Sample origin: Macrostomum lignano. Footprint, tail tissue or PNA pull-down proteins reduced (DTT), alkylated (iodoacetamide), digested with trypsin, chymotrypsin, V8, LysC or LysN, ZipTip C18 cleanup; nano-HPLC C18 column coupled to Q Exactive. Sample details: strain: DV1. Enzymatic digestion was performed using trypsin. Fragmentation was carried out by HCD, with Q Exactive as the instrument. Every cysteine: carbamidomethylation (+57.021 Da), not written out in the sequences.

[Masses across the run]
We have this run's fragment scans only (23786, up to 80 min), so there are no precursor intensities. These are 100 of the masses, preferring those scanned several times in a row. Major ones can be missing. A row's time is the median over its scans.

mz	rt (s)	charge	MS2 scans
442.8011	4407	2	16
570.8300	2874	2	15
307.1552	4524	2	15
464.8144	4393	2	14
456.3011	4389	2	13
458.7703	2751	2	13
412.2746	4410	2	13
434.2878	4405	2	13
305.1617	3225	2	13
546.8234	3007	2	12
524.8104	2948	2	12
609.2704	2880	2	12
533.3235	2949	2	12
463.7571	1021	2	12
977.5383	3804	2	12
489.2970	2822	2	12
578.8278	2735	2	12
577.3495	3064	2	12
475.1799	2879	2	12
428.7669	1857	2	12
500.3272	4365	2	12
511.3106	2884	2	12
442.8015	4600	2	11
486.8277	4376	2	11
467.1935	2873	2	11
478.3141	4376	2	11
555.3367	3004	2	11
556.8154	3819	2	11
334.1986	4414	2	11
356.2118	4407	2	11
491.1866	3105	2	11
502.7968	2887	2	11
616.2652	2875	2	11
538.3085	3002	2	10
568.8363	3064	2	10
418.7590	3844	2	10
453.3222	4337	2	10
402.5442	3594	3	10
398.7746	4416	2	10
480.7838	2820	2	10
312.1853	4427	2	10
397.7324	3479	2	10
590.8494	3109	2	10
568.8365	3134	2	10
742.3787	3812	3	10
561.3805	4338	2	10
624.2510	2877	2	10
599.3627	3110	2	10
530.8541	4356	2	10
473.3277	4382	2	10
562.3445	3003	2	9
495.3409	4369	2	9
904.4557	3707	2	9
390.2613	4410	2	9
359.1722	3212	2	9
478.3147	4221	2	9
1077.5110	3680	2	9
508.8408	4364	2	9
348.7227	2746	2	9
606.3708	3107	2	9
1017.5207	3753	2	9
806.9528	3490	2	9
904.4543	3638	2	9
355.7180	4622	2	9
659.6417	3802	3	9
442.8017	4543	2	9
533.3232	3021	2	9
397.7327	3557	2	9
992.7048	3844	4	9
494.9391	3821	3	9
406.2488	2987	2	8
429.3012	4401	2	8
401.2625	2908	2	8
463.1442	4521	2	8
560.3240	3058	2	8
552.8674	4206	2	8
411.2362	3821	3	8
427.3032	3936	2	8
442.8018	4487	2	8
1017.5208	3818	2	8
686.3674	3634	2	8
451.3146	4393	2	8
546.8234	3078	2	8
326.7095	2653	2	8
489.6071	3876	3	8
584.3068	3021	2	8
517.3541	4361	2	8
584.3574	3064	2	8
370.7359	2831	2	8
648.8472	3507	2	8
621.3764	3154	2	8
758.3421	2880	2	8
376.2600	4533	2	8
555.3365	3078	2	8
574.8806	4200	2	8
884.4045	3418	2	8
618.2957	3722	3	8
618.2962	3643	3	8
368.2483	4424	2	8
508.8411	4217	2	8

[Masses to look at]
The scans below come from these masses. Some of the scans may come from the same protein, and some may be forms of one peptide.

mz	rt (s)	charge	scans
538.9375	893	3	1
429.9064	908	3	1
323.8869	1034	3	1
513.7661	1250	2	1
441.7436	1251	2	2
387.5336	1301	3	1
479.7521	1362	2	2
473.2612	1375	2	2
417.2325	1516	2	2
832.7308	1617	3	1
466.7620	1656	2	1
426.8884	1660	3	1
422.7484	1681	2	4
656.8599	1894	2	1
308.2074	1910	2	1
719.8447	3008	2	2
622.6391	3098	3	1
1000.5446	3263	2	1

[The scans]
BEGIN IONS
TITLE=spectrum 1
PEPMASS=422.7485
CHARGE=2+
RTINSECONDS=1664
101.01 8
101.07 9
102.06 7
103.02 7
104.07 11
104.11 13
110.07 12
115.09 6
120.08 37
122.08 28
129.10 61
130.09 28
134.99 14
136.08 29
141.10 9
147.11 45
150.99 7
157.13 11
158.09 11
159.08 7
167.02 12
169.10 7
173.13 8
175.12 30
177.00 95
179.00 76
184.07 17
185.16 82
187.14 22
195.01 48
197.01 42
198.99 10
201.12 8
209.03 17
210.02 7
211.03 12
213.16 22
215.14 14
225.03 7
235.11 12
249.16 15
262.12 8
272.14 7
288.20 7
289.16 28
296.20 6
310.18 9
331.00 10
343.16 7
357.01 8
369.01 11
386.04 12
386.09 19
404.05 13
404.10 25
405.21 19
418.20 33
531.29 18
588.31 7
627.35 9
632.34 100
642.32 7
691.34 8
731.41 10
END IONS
Fragment matches:
175.12	y1+
289.16	y3+
418.20	y4+
531.29	y5+
632.34	y6+
731.41	y7+
213.16	b2+
158.09	y1-NH3+
272.14	y3-NH3+
296.20	b3-H2O+
185.16	a2+
102.06	immonium E
Leading candidate: LVTLEGGR (99%)

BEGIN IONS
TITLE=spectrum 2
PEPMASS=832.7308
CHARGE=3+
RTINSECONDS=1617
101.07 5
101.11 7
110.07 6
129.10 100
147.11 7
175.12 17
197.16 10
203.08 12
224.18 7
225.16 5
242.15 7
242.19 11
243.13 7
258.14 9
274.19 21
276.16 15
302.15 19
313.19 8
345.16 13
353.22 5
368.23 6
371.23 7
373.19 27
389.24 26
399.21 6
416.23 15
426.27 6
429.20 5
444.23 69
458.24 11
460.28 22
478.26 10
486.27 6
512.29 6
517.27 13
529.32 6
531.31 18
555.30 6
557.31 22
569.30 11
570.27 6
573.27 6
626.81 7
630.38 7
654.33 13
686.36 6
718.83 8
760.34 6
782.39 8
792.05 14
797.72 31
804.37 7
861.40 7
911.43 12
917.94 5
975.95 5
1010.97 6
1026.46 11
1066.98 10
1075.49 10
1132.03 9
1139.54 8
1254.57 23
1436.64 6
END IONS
Fragment matches: nothing assigned
Leading candidate: none found

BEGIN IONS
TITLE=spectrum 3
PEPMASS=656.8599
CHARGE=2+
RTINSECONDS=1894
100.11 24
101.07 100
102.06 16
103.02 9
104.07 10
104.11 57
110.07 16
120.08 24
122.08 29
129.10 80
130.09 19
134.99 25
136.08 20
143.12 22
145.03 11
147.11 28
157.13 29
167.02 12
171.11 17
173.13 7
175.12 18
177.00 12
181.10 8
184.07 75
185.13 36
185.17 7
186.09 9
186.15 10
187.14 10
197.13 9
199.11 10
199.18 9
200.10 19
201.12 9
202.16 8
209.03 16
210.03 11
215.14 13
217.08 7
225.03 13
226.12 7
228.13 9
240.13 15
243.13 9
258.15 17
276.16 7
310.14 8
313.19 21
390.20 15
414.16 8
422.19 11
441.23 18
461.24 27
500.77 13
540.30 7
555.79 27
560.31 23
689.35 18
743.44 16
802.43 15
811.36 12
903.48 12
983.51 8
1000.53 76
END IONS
Fragment matches:
147.11	y1+
276.16	y2+
390.20	y3+
461.24	y4+
560.31	y5+
689.35	y6+
802.43	y7+
903.48	y8+
1000.53	y9+
500.77	y9++
185.13	b2+
313.19	b3+
129.10	y1-H2O+
130.09	y1-NH3+
258.15	y2-H2O+
983.51	y9-NH3+
555.79	y10-H2O++
157.13	a2+
441.23	int(PTLE)
540.30	int(PTLEV)
101.07	immonium Q
102.06	immonium E
Leading candidate: IAQPTLEVANEK (99%)

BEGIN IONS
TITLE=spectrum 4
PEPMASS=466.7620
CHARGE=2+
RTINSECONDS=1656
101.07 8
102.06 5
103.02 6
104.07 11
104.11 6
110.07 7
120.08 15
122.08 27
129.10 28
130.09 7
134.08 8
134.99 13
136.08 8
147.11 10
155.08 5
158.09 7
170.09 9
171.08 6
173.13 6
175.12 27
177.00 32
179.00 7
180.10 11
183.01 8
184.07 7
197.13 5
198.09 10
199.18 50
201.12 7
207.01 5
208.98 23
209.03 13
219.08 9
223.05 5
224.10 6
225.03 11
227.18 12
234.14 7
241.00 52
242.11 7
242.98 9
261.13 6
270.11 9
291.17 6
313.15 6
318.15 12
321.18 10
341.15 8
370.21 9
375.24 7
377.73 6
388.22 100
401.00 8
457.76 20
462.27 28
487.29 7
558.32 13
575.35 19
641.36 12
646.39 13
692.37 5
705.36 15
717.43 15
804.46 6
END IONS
Fragment matches:
175.12	y1+
375.24	y3+
462.27	y4+
575.35	y5+
646.39	y6+
717.43	y7+
804.46	y8+
158.09	y1-NH3+
558.32	y5-NH3+
198.09	b2-H2O+
270.11	b3-NH3+
341.15	b4-NH3+
101.07	a1+
457.76	precursor-H2O++
Leading candidate: QSAALSLSR (99%)

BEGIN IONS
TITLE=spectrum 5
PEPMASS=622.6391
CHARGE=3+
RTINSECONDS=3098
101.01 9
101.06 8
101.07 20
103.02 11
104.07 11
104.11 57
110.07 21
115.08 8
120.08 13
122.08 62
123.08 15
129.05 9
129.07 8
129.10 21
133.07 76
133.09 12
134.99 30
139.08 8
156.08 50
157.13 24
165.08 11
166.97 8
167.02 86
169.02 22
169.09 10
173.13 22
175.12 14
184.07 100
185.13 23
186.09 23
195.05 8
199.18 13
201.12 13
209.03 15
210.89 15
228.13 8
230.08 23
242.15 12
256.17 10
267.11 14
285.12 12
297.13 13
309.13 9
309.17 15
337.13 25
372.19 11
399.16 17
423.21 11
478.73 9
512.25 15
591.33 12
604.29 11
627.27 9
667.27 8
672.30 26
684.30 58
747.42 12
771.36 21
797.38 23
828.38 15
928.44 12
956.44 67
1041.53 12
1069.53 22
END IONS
Fragment matches:
156.08	y1+
285.12	y2+
399.16	y3+
512.25	y4+
627.27	y5+
684.30	y6+
797.38	y7+
672.30	b6+
771.36	b7+
828.38	b8+
956.44	b9+
478.73	b9++
1069.53	b10+
267.11	y2-H2O+
667.27	y6-NH3+
928.44	a9+
1041.53	a10+
101.07	immonium Q
110.07	immonium H
Leading candidate: DGVREDVGQLLGDLNEH (99%)

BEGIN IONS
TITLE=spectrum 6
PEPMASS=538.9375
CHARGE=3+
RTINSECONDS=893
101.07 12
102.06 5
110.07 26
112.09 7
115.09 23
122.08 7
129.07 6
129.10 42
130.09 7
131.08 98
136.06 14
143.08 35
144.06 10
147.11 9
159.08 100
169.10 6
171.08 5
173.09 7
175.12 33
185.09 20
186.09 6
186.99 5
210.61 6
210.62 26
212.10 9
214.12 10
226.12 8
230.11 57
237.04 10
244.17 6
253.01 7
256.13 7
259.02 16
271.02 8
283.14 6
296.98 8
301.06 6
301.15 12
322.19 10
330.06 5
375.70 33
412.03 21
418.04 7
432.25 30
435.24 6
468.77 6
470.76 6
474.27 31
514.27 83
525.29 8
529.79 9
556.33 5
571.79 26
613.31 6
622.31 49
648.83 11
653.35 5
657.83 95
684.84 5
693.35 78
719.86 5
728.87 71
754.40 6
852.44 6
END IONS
Fragment matches:
175.12	y1+
556.33	y4+
435.24	y7++
470.76	y8++
514.27	y9++
571.79	y10++
622.31	y11++
657.83	y12++
693.35	y13++
728.87	y14++
159.08	b2+
230.11	b3+
301.15	b4+
852.44	y7-NH3+
613.31	y11-H2O++
648.83	y12-H2O++
684.84	y13-NH3++
719.86	y14-H2O++
212.10	b3-H2O+
283.14	b4-H2O+
131.08	a2+
115.09	int(AA-CO)
143.08	int(AA)
173.09	int(AT)
186.09	int(AN)
214.12	int(AAA)
226.12	int(QP)
101.07	immonium Q
112.09	immonium R-NH3
Leading candidate: SAAAATDSANAQPQRR (99%)

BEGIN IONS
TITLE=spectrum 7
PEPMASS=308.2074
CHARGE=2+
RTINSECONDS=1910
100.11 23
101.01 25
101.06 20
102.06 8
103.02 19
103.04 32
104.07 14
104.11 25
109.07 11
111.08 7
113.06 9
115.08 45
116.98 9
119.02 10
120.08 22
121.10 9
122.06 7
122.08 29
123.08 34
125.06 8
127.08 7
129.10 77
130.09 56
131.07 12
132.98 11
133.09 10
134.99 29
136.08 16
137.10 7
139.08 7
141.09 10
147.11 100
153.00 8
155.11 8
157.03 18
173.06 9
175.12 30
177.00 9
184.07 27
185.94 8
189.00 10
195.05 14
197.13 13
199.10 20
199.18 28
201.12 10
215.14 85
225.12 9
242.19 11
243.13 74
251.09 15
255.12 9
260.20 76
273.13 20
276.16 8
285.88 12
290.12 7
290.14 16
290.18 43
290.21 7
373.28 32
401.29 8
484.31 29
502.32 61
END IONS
Fragment matches: nothing assigned
Leading candidate: no peptide assigned

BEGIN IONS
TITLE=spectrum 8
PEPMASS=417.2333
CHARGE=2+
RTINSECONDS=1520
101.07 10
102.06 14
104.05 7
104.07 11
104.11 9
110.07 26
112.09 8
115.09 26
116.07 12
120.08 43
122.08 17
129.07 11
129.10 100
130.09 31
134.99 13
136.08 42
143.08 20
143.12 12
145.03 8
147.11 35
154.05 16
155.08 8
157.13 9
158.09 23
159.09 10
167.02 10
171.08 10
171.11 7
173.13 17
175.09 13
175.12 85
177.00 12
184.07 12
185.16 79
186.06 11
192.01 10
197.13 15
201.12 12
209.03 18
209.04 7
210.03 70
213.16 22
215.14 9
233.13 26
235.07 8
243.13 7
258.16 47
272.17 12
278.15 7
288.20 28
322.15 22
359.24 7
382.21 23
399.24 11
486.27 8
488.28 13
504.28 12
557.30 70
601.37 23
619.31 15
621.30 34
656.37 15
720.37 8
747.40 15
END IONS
Fragment matches:
175.12	y1+
322.15	y2+
621.30	y5+
720.37	y6+
213.16	b2+
158.09	y1-NH3+
258.16	y2-CH4SO+
486.27	y4-CH4SO+
557.30	y5-CH4SO+
656.37	y6-CH4SO+
185.16	a2+
104.05	immonium M
112.09	immonium R-NH3
Leading candidate: IVAIDM[Oxidation]R (95%)

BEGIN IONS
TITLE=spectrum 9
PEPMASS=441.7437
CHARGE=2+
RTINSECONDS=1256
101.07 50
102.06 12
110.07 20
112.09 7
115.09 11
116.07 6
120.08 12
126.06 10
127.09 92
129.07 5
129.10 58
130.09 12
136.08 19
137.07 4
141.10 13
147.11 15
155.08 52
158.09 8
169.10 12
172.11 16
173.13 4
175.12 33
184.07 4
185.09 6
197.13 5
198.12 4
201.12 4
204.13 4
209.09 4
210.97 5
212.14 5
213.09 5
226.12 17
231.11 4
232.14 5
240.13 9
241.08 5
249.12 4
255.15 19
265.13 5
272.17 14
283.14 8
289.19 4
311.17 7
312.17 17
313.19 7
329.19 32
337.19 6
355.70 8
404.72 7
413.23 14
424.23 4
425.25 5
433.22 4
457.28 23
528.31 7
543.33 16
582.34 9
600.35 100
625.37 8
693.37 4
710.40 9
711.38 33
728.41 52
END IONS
Fragment matches:
175.12	y1+
272.17	y2+
329.19	y3+
543.33	y5+
600.35	y6+
728.41	y7+
413.23	y8++
155.08	b2+
283.14	b3+
158.09	y1-NH3+
312.17	y3-NH3+
425.25	y4-NH3+
582.34	y6-H2O+
710.40	y7-H2O+
711.38	y7-NH3+
355.70	y7-H2O++
404.72	y8-NH3++
137.07	b2-H2O+
265.13	b3-H2O+
127.09	a2+
255.15	a3+
198.12	int(PQ-CO)
226.12	int(PQ)
101.07	immonium Q
112.09	immonium R-NH3
Leading candidate: GPQGTLGPR (99%)

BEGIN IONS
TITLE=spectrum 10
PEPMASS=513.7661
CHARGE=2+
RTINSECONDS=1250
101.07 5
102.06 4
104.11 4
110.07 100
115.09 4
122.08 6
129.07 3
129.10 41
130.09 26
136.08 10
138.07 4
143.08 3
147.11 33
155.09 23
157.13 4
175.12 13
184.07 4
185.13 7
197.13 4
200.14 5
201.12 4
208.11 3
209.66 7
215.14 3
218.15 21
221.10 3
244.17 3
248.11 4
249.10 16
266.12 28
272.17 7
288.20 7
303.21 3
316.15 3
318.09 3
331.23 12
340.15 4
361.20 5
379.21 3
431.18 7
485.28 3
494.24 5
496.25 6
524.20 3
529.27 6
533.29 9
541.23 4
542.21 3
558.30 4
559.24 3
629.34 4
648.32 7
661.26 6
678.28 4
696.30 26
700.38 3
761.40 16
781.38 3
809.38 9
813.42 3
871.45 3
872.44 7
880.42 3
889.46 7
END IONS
Fragment matches:
147.11	y1+
218.15	y2+
331.23	y3+
533.29	y5+
648.32	y6+
761.40	y7+
889.46	y8+
266.12	b2+
379.21	b3+
494.24	b4+
696.30	b6+
809.38	b7+
880.42	b8+
129.10	y1-H2O+
130.09	y1-NH3+
200.14	y2-H2O+
201.12	y2-NH3+
316.15	y6-NH3++
871.45	y8-H2O+
872.44	y8-NH3+
248.11	b2-H2O+
249.10	b2-NH3+
361.20	b3-H2O+
678.28	b6-H2O+
781.38	a7+
157.13	int(LA-CO)
185.13	int(LA)
318.09	int(DSD)
431.18	int(LDSD)
101.07	immonium Q
110.07	immonium H
Leading candidate: HQLDSDLAK (99%)

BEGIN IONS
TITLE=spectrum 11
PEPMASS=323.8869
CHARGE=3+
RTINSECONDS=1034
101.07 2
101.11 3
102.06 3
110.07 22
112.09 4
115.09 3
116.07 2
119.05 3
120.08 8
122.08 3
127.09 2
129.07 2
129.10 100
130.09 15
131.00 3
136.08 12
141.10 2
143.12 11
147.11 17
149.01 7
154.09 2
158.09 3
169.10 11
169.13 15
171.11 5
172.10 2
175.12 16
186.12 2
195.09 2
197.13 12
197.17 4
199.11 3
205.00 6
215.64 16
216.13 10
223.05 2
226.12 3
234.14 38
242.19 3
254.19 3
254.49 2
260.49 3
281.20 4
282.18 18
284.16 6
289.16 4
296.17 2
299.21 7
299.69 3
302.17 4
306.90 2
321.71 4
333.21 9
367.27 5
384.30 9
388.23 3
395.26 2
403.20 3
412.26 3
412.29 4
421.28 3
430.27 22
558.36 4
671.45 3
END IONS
Fragment matches:
147.11	y1+
234.14	y2+
333.21	y3+
430.27	y4+
215.64	y4++
558.36	y5+
671.45	y6+
421.28	y8++
186.12	b2+
299.21	b3+
412.29	b4+
129.10	y1-H2O+
130.09	y1-NH3+
216.13	y2-H2O+
412.26	y4-H2O+
169.10	b2-NH3+
281.20	b3-H2O+
282.18	b3-NH3+
141.10	b3-H2O++
395.26	b4-NH3+
101.11	a1+
384.30	a4+
284.16	int(PVS)
Leading candidate: KGLIKPVSK (99%)

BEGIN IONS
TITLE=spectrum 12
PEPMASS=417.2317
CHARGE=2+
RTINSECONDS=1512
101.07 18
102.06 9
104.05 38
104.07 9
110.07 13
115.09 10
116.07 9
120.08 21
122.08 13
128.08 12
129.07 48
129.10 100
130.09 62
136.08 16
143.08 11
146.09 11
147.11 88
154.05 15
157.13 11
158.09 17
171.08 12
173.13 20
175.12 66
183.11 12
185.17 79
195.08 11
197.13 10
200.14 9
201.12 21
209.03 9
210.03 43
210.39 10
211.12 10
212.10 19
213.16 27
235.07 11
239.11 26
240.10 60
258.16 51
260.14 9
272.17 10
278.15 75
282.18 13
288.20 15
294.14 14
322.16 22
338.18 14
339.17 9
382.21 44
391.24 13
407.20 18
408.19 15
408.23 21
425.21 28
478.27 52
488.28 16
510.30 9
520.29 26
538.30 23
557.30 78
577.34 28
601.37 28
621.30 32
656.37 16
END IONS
Fragment matches:
147.11	y1+
278.15	y2+
391.24	y3+
478.27	y4+
577.34	y5+
129.10	y1-H2O+
130.09	y1-NH3+
260.14	y2-H2O+
239.11	b2-H2O+
240.10	b2-NH3+
338.18	b3-H2O+
339.17	b3-NH3+
425.21	b4-H2O+
538.30	b5-H2O+
101.07	a1+
408.23	precursor-H2O++
104.05	immonium M
Leading candidate: QQVSIMK (90%); IVAIDM[Oxidation]R (5%)
The fragments do not clearly separate these candidates.

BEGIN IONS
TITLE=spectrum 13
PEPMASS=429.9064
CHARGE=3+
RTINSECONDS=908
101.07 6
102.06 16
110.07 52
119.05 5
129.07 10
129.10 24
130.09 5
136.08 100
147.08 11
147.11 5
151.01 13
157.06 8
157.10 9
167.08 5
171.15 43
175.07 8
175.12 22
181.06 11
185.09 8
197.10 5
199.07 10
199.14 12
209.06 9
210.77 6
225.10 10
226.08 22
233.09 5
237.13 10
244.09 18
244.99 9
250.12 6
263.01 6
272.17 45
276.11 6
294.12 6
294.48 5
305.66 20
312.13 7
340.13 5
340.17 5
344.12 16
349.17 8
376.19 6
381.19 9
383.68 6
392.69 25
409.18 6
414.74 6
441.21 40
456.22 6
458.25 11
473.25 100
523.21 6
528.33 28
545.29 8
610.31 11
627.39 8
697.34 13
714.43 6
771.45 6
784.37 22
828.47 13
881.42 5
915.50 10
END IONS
Fragment matches:
175.12	y1+
272.17	y2+
528.33	y5+
627.39	y6+
714.43	y7+
771.45	y8+
828.47	y9+
414.74	y9++
915.50	y10+
458.25	y10++
545.29	y12++
199.14	b2+
171.15	a2+
Leading candidate: VVSSSGGSVGAKPR (99%)
Likely interfering peptide: ENYPSSHPNSR (3+, m/z 429.86): b2+ 244.09, y3+ 376.19, y4+ 473.25, y5+ 610.31, y6+ 697.34, y7+ 784.37, y8+ 881.42

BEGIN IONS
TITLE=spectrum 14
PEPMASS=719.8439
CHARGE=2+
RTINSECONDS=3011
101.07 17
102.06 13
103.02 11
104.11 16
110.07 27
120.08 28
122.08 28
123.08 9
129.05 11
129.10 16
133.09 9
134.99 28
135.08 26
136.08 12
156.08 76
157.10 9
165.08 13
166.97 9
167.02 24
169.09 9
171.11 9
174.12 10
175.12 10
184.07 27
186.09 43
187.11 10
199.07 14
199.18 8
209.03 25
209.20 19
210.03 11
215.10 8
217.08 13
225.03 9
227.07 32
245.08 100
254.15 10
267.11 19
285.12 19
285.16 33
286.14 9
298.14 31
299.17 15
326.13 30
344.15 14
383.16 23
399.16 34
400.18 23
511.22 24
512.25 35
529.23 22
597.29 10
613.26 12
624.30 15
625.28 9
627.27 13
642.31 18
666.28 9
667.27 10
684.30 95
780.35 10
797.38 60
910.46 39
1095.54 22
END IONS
Compared with scan 5, this peptide measures about 427.22 Da lighter. Shared peaks include scan 5's y1+, y2+, y3+, y4+, y5+, y6+ and y7+. Moved by the same mass: scan 5's b6+ to 245.08 (b2+ here), b7+ to 344.15 (b3+ here), b9+ to 529.23 (b5+ here), b10+ to 642.31 (b6+ here).
Fragment matches:
156.08	y1+
285.12	y2+
399.16	y3+
512.25	y4+
627.27	y5+
684.30	y6+
797.38	y7+
910.46	y8+
1095.54	y10+
245.08	b2+
344.15	b3+
529.23	b5+
642.31	b6+
267.11	y2-H2O+
666.28	y6-H2O+
667.27	y6-NH3+
780.35	y7-NH3+
227.07	b2-H2O+
326.13	b3-H2O+
383.16	b4-H2O+
511.22	b5-H2O+
624.30	b6-H2O+
625.28	b6-NH3+
102.06	a1+
217.08	a2+
129.10	int(VG-CO)
157.10	int(VG)
171.11	int(LG)
186.09	int(GQ)
187.11	int(DV-CO)
215.10	int(DV)
285.16	int(VGQ)
286.14	int(LGD)
299.17	int(GQL)
400.18	int(DVGQ)
101.07	immonium Q
110.07	immonium H
Leading candidate: EDVGQLLGDLNEH (99%)

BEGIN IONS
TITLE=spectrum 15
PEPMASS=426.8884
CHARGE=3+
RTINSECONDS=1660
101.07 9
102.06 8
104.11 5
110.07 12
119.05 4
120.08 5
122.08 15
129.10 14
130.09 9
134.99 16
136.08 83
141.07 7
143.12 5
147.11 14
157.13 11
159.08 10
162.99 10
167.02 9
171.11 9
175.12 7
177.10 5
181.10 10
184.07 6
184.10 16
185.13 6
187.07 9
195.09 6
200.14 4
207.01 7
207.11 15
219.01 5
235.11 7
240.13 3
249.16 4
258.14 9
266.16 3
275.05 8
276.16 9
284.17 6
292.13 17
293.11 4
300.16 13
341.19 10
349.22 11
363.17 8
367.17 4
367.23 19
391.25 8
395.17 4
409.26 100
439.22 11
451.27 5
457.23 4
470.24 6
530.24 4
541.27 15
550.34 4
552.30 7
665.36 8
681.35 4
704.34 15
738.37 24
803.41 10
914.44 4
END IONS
Fragment matches:
147.11	y1+
284.17	y2+
341.19	y3+
470.24	y4+
541.27	y5+
704.34	y6+
803.41	y7+
185.13	b2+
129.10	y1-H2O+
130.09	y1-NH3+
266.16	y2-H2O+
914.44	y8-NH3+
457.23	y8-H2O++
157.13	a2+
363.17	int(AYQ)
395.17	int(AEGH)
101.07	immonium Q
102.06	immonium E
110.07	immonium H
136.08	immonium Y
Leading candidate: IAYQVYAEGHK (99%)
Likely interfering peptide: LGELYEK (2+, m/z 426.23): b2+ 171.11, y2+ 276.16, b3+ 300.16, y3+ 439.22, y4+ 552.30, y5+ 681.35, y6+ 738.37

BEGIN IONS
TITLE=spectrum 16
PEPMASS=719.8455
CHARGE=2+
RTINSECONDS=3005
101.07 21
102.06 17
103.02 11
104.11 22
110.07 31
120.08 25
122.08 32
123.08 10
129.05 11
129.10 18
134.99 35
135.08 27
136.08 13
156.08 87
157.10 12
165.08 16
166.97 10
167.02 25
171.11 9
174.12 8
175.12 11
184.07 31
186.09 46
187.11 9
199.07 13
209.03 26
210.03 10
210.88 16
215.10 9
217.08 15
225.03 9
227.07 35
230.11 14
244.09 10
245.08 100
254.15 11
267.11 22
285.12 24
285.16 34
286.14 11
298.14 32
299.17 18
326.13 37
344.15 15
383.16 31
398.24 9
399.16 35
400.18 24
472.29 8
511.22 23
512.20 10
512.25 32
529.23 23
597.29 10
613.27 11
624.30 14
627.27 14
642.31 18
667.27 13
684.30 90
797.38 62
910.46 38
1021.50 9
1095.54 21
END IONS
Same precursor as scan 14 and at about the same time. Shared peaks include scan 14's y2+, y3+, y4+, y5+, y6+, y7+, y8+ and y10+.
Fragment matches:
156.08	y1+
285.12	y2+
399.16	y3+
512.25	y4+
627.27	y5+
684.30	y6+
797.38	y7+
910.46	y8+
1095.54	y10+
245.08	b2+
344.15	b3+
529.23	b5+
642.31	b6+
267.11	y2-H2O+
667.27	y6-NH3+
1021.50	y9-NH3+
227.07	b2-H2O+
326.13	b3-H2O+
383.16	b4-H2O+
511.22	b5-H2O+
512.20	b5-NH3+
624.30	b6-H2O+
102.06	a1+
217.08	a2+
129.10	int(VG-CO)
157.10	int(VG)
171.11	int(LG)
186.09	int(GQ)
187.11	int(DV-CO)
215.10	int(DV)
244.09	int(NE)
285.16	int(VGQ)
286.14	int(LGD)
299.17	int(GQL)
398.24	int(VGQL)
400.18	int(DVGQ)
101.07	immonium Q
110.07	immonium H
Leading candidate: EDVGQLLGDLNEH (99%)

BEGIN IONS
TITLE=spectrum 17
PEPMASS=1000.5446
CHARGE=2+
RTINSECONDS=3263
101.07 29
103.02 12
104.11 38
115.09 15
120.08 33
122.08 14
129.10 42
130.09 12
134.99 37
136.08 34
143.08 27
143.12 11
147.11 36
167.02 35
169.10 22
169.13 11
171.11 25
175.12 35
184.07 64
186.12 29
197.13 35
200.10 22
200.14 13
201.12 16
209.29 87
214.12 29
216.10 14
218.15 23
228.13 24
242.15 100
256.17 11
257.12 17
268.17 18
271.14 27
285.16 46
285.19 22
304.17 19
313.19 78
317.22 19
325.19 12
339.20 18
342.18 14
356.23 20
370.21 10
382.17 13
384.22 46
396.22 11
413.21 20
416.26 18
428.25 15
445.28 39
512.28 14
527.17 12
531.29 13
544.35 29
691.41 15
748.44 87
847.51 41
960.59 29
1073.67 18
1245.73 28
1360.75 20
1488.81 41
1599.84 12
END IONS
Fragment matches:
147.11	y1+
218.15	y2+
317.22	y3+
445.28	y4+
544.35	y5+
691.41	y6+
748.44	y7+
847.51	y8+
960.59	y9+
1073.67	y10+
1245.73	y12+
1360.75	y13+
1488.81	y15+
143.08	b2+
242.15	b3+
313.19	b4+
384.22	b5+
512.28	b6+
129.10	y1-H2O+
130.09	y1-NH3+
200.14	y2-H2O+
201.12	y2-NH3+
428.25	y4-NH3+
1599.84	y16-NH3+
115.09	a2+
285.19	a4+
356.23	a5+
143.12	int(AV-CO)
171.11	int(AV)
200.10	int(AQ)
228.13	int(VQ)
257.12	int(AQG)
271.14	int(AAQ)
304.17	int(VGF)
370.21	int(VAAQ)
101.07	immonium Q
120.08	immonium F
Leading candidate: AAVAAQGADGDLLVGFVQVAK (99%)

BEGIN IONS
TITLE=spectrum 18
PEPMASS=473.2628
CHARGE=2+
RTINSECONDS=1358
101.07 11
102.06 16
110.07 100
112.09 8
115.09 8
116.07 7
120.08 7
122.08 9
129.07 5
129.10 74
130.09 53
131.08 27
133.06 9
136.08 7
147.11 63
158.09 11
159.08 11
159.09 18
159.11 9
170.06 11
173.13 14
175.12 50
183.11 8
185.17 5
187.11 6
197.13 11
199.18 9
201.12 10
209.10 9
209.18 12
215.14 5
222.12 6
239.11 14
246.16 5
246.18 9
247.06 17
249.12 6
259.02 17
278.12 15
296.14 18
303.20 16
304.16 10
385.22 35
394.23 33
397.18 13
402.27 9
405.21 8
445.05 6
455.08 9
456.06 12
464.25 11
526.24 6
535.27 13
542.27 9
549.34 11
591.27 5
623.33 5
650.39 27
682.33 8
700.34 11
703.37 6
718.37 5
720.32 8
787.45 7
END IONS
Fragment matches:
147.11	y1+
246.18	y2+
303.20	y3+
402.27	y4+
549.34	y5+
650.39	y6+
787.45	y7+
394.23	y7++
159.08	b2+
296.14	b3+
397.18	b4+
700.34	b7+
129.10	y1-H2O+
130.09	y1-NH3+
385.22	y7-H2O++
278.12	b3-H2O+
526.24	b5-H2O+
682.33	b7-H2O+
131.08	a2+
464.25	precursor-H2O++
209.10	int(AH)
239.11	int(HT)
249.12	int(TF)
405.21	int(TFVG)
110.07	immonium H
120.08	immonium F
Leading candidate: SAHTFVGVK (99%)

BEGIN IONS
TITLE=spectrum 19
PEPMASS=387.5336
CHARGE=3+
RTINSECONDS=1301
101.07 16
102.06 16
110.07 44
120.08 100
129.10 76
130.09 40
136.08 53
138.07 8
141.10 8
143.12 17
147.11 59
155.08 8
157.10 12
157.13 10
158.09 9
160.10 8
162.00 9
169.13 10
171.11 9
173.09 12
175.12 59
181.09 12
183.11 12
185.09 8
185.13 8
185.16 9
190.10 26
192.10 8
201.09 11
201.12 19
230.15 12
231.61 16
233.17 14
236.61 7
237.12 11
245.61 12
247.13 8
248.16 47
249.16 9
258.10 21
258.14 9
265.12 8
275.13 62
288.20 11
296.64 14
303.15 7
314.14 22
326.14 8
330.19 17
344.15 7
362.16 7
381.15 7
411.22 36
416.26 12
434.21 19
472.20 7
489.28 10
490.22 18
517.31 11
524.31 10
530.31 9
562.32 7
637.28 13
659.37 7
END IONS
Fragment matches:
147.11	y1+
248.16	y2+
411.22	y3+
524.31	y4+
275.13	b2+
138.07	b2++
362.16	b3+
490.22	b4+
245.61	b4++
637.28	b5+
129.10	y1-H2O+
130.09	y1-NH3+
230.15	y2-H2O+
344.15	b3-H2O+
472.20	b4-H2O+
236.61	b4-H2O++
247.13	a2+
237.12	int(YT-CO)
265.12	int(YT)
101.07	immonium Q
110.07	immonium H
120.08	immonium F
136.08	immonium Y
Leading candidate: HHSQFIYTK (99%)

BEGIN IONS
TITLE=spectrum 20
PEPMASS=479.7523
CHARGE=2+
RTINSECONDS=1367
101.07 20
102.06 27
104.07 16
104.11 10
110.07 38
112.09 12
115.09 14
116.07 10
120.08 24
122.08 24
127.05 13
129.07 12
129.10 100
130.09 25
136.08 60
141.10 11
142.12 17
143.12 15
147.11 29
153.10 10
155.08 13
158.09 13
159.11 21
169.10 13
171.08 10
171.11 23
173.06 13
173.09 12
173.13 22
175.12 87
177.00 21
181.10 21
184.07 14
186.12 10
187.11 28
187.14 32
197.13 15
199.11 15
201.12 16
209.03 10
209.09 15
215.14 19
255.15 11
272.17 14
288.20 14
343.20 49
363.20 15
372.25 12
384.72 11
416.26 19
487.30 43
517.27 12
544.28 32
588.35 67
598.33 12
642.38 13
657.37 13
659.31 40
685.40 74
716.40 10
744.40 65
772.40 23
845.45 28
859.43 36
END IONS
Fragment matches:
175.12	y1+
544.28	y5+
659.31	y6+
772.40	y7+
859.43	y8+
187.11	b2+
158.09	y1-NH3+
169.10	b2-H2O+
159.11	a2+
112.09	immonium R-NH3
Leading candidate: VSLDNSPAR (98%)
Likely interfering peptide: GDTPTAQLR (2+, m/z 479.75): b2+ 173.06, y2+ 288.20, y3+ 416.26, y4+ 487.30, y5+ 588.35, y6+ 685.40

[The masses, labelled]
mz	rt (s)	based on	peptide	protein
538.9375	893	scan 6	SAAAATDSANAQPQRR	Uncharacterized protein (A0A267GGT4)
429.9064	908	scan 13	VVSSSGGSVGAKPR	Uncharacterized protein (A0A267F8G7)
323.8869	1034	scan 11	KGLIKPVSK	a variant or close relative of 40S ribosomal protein S25 (A0A267E3T5)
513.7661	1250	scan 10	HQLDSDLAK	Uncharacterized protein (A0A267GKU4)
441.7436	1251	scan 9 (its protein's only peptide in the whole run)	GPQGTLGPR	VWFC domain-containing protein (A0A267DKU1) (rests on one peptide)
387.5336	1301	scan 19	HHSQFIYTK	40S ribosomal protein S25 (A0A267E3T5)
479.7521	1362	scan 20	VSLDNSPAR	Uncharacterized protein (A0A267F8G7)
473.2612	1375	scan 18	SAHTFVGVK	Small ribosomal subunit protein eS19 (A0A1I8GDP5)
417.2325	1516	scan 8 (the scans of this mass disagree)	IVAIDM[Oxidation]R	Uncharacterized protein (A0A267GKU4)
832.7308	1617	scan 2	unknown	-
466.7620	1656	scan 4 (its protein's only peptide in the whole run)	QSAALSLSR	FERM domain-containing protein (A0A267DQC6) (rests on one peptide)
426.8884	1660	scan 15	IAYQVYAEGHK	Small ribosomal subunit protein eS19 (A0A1I8GDP5)
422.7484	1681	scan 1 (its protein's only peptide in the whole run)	LVTLEGGR	26S proteasome non-ATPase regulatory subunit 1 (A0A1I8H789) (rests on one peptide)
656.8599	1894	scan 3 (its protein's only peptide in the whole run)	IAQPTLEVANEK	Uncharacterized protein (A0A267FLS8) (rests on one peptide)
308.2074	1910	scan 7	unknown	-
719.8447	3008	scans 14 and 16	EDVGQLLGDLNEH	Uncharacterized protein (A0A267GKU4)
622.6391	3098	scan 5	DGVREDVGQLLGDLNEH	Uncharacterized protein (A0A267GKU4)
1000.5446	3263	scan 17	AAVAAQGADGDLLVGFVQVAK	Uncharacterized protein (A0A267GGT4)

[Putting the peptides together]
- Scans 5, 8, 10, 14 and 16: 4 peptides of Uncharacterized protein (BOX15_Mlig013242g1, A0A267GKU4). These scans cover residues 95-103, 107-113 and 367-383 of its 383 residues.
- Scans 6 and 17: 2 peptides of Uncharacterized protein (BOX15_Mlig015883g1, A0A267GGT4). These scans cover residues 21-36 and 109-129 of its 190 residues.
- Scans 11 and 19: 2 peptides of 40S ribosomal protein S25 (BOX15_Mlig000783g3, A0A267E3T5) or of its close relatives.
- Scans 13 and 20: 2 peptides of Uncharacterized protein (BOX15_Mlig030134g1, A0A267F8G7). These scans cover residues 3-16 and 2053-2061 of its 2328 residues.
- Scans 15 and 18: 2 peptides of Small ribosomal subunit protein eS19 (A0A1I8GDP5). These scans cover residues 10-18 and 145-155 of its 157 residues.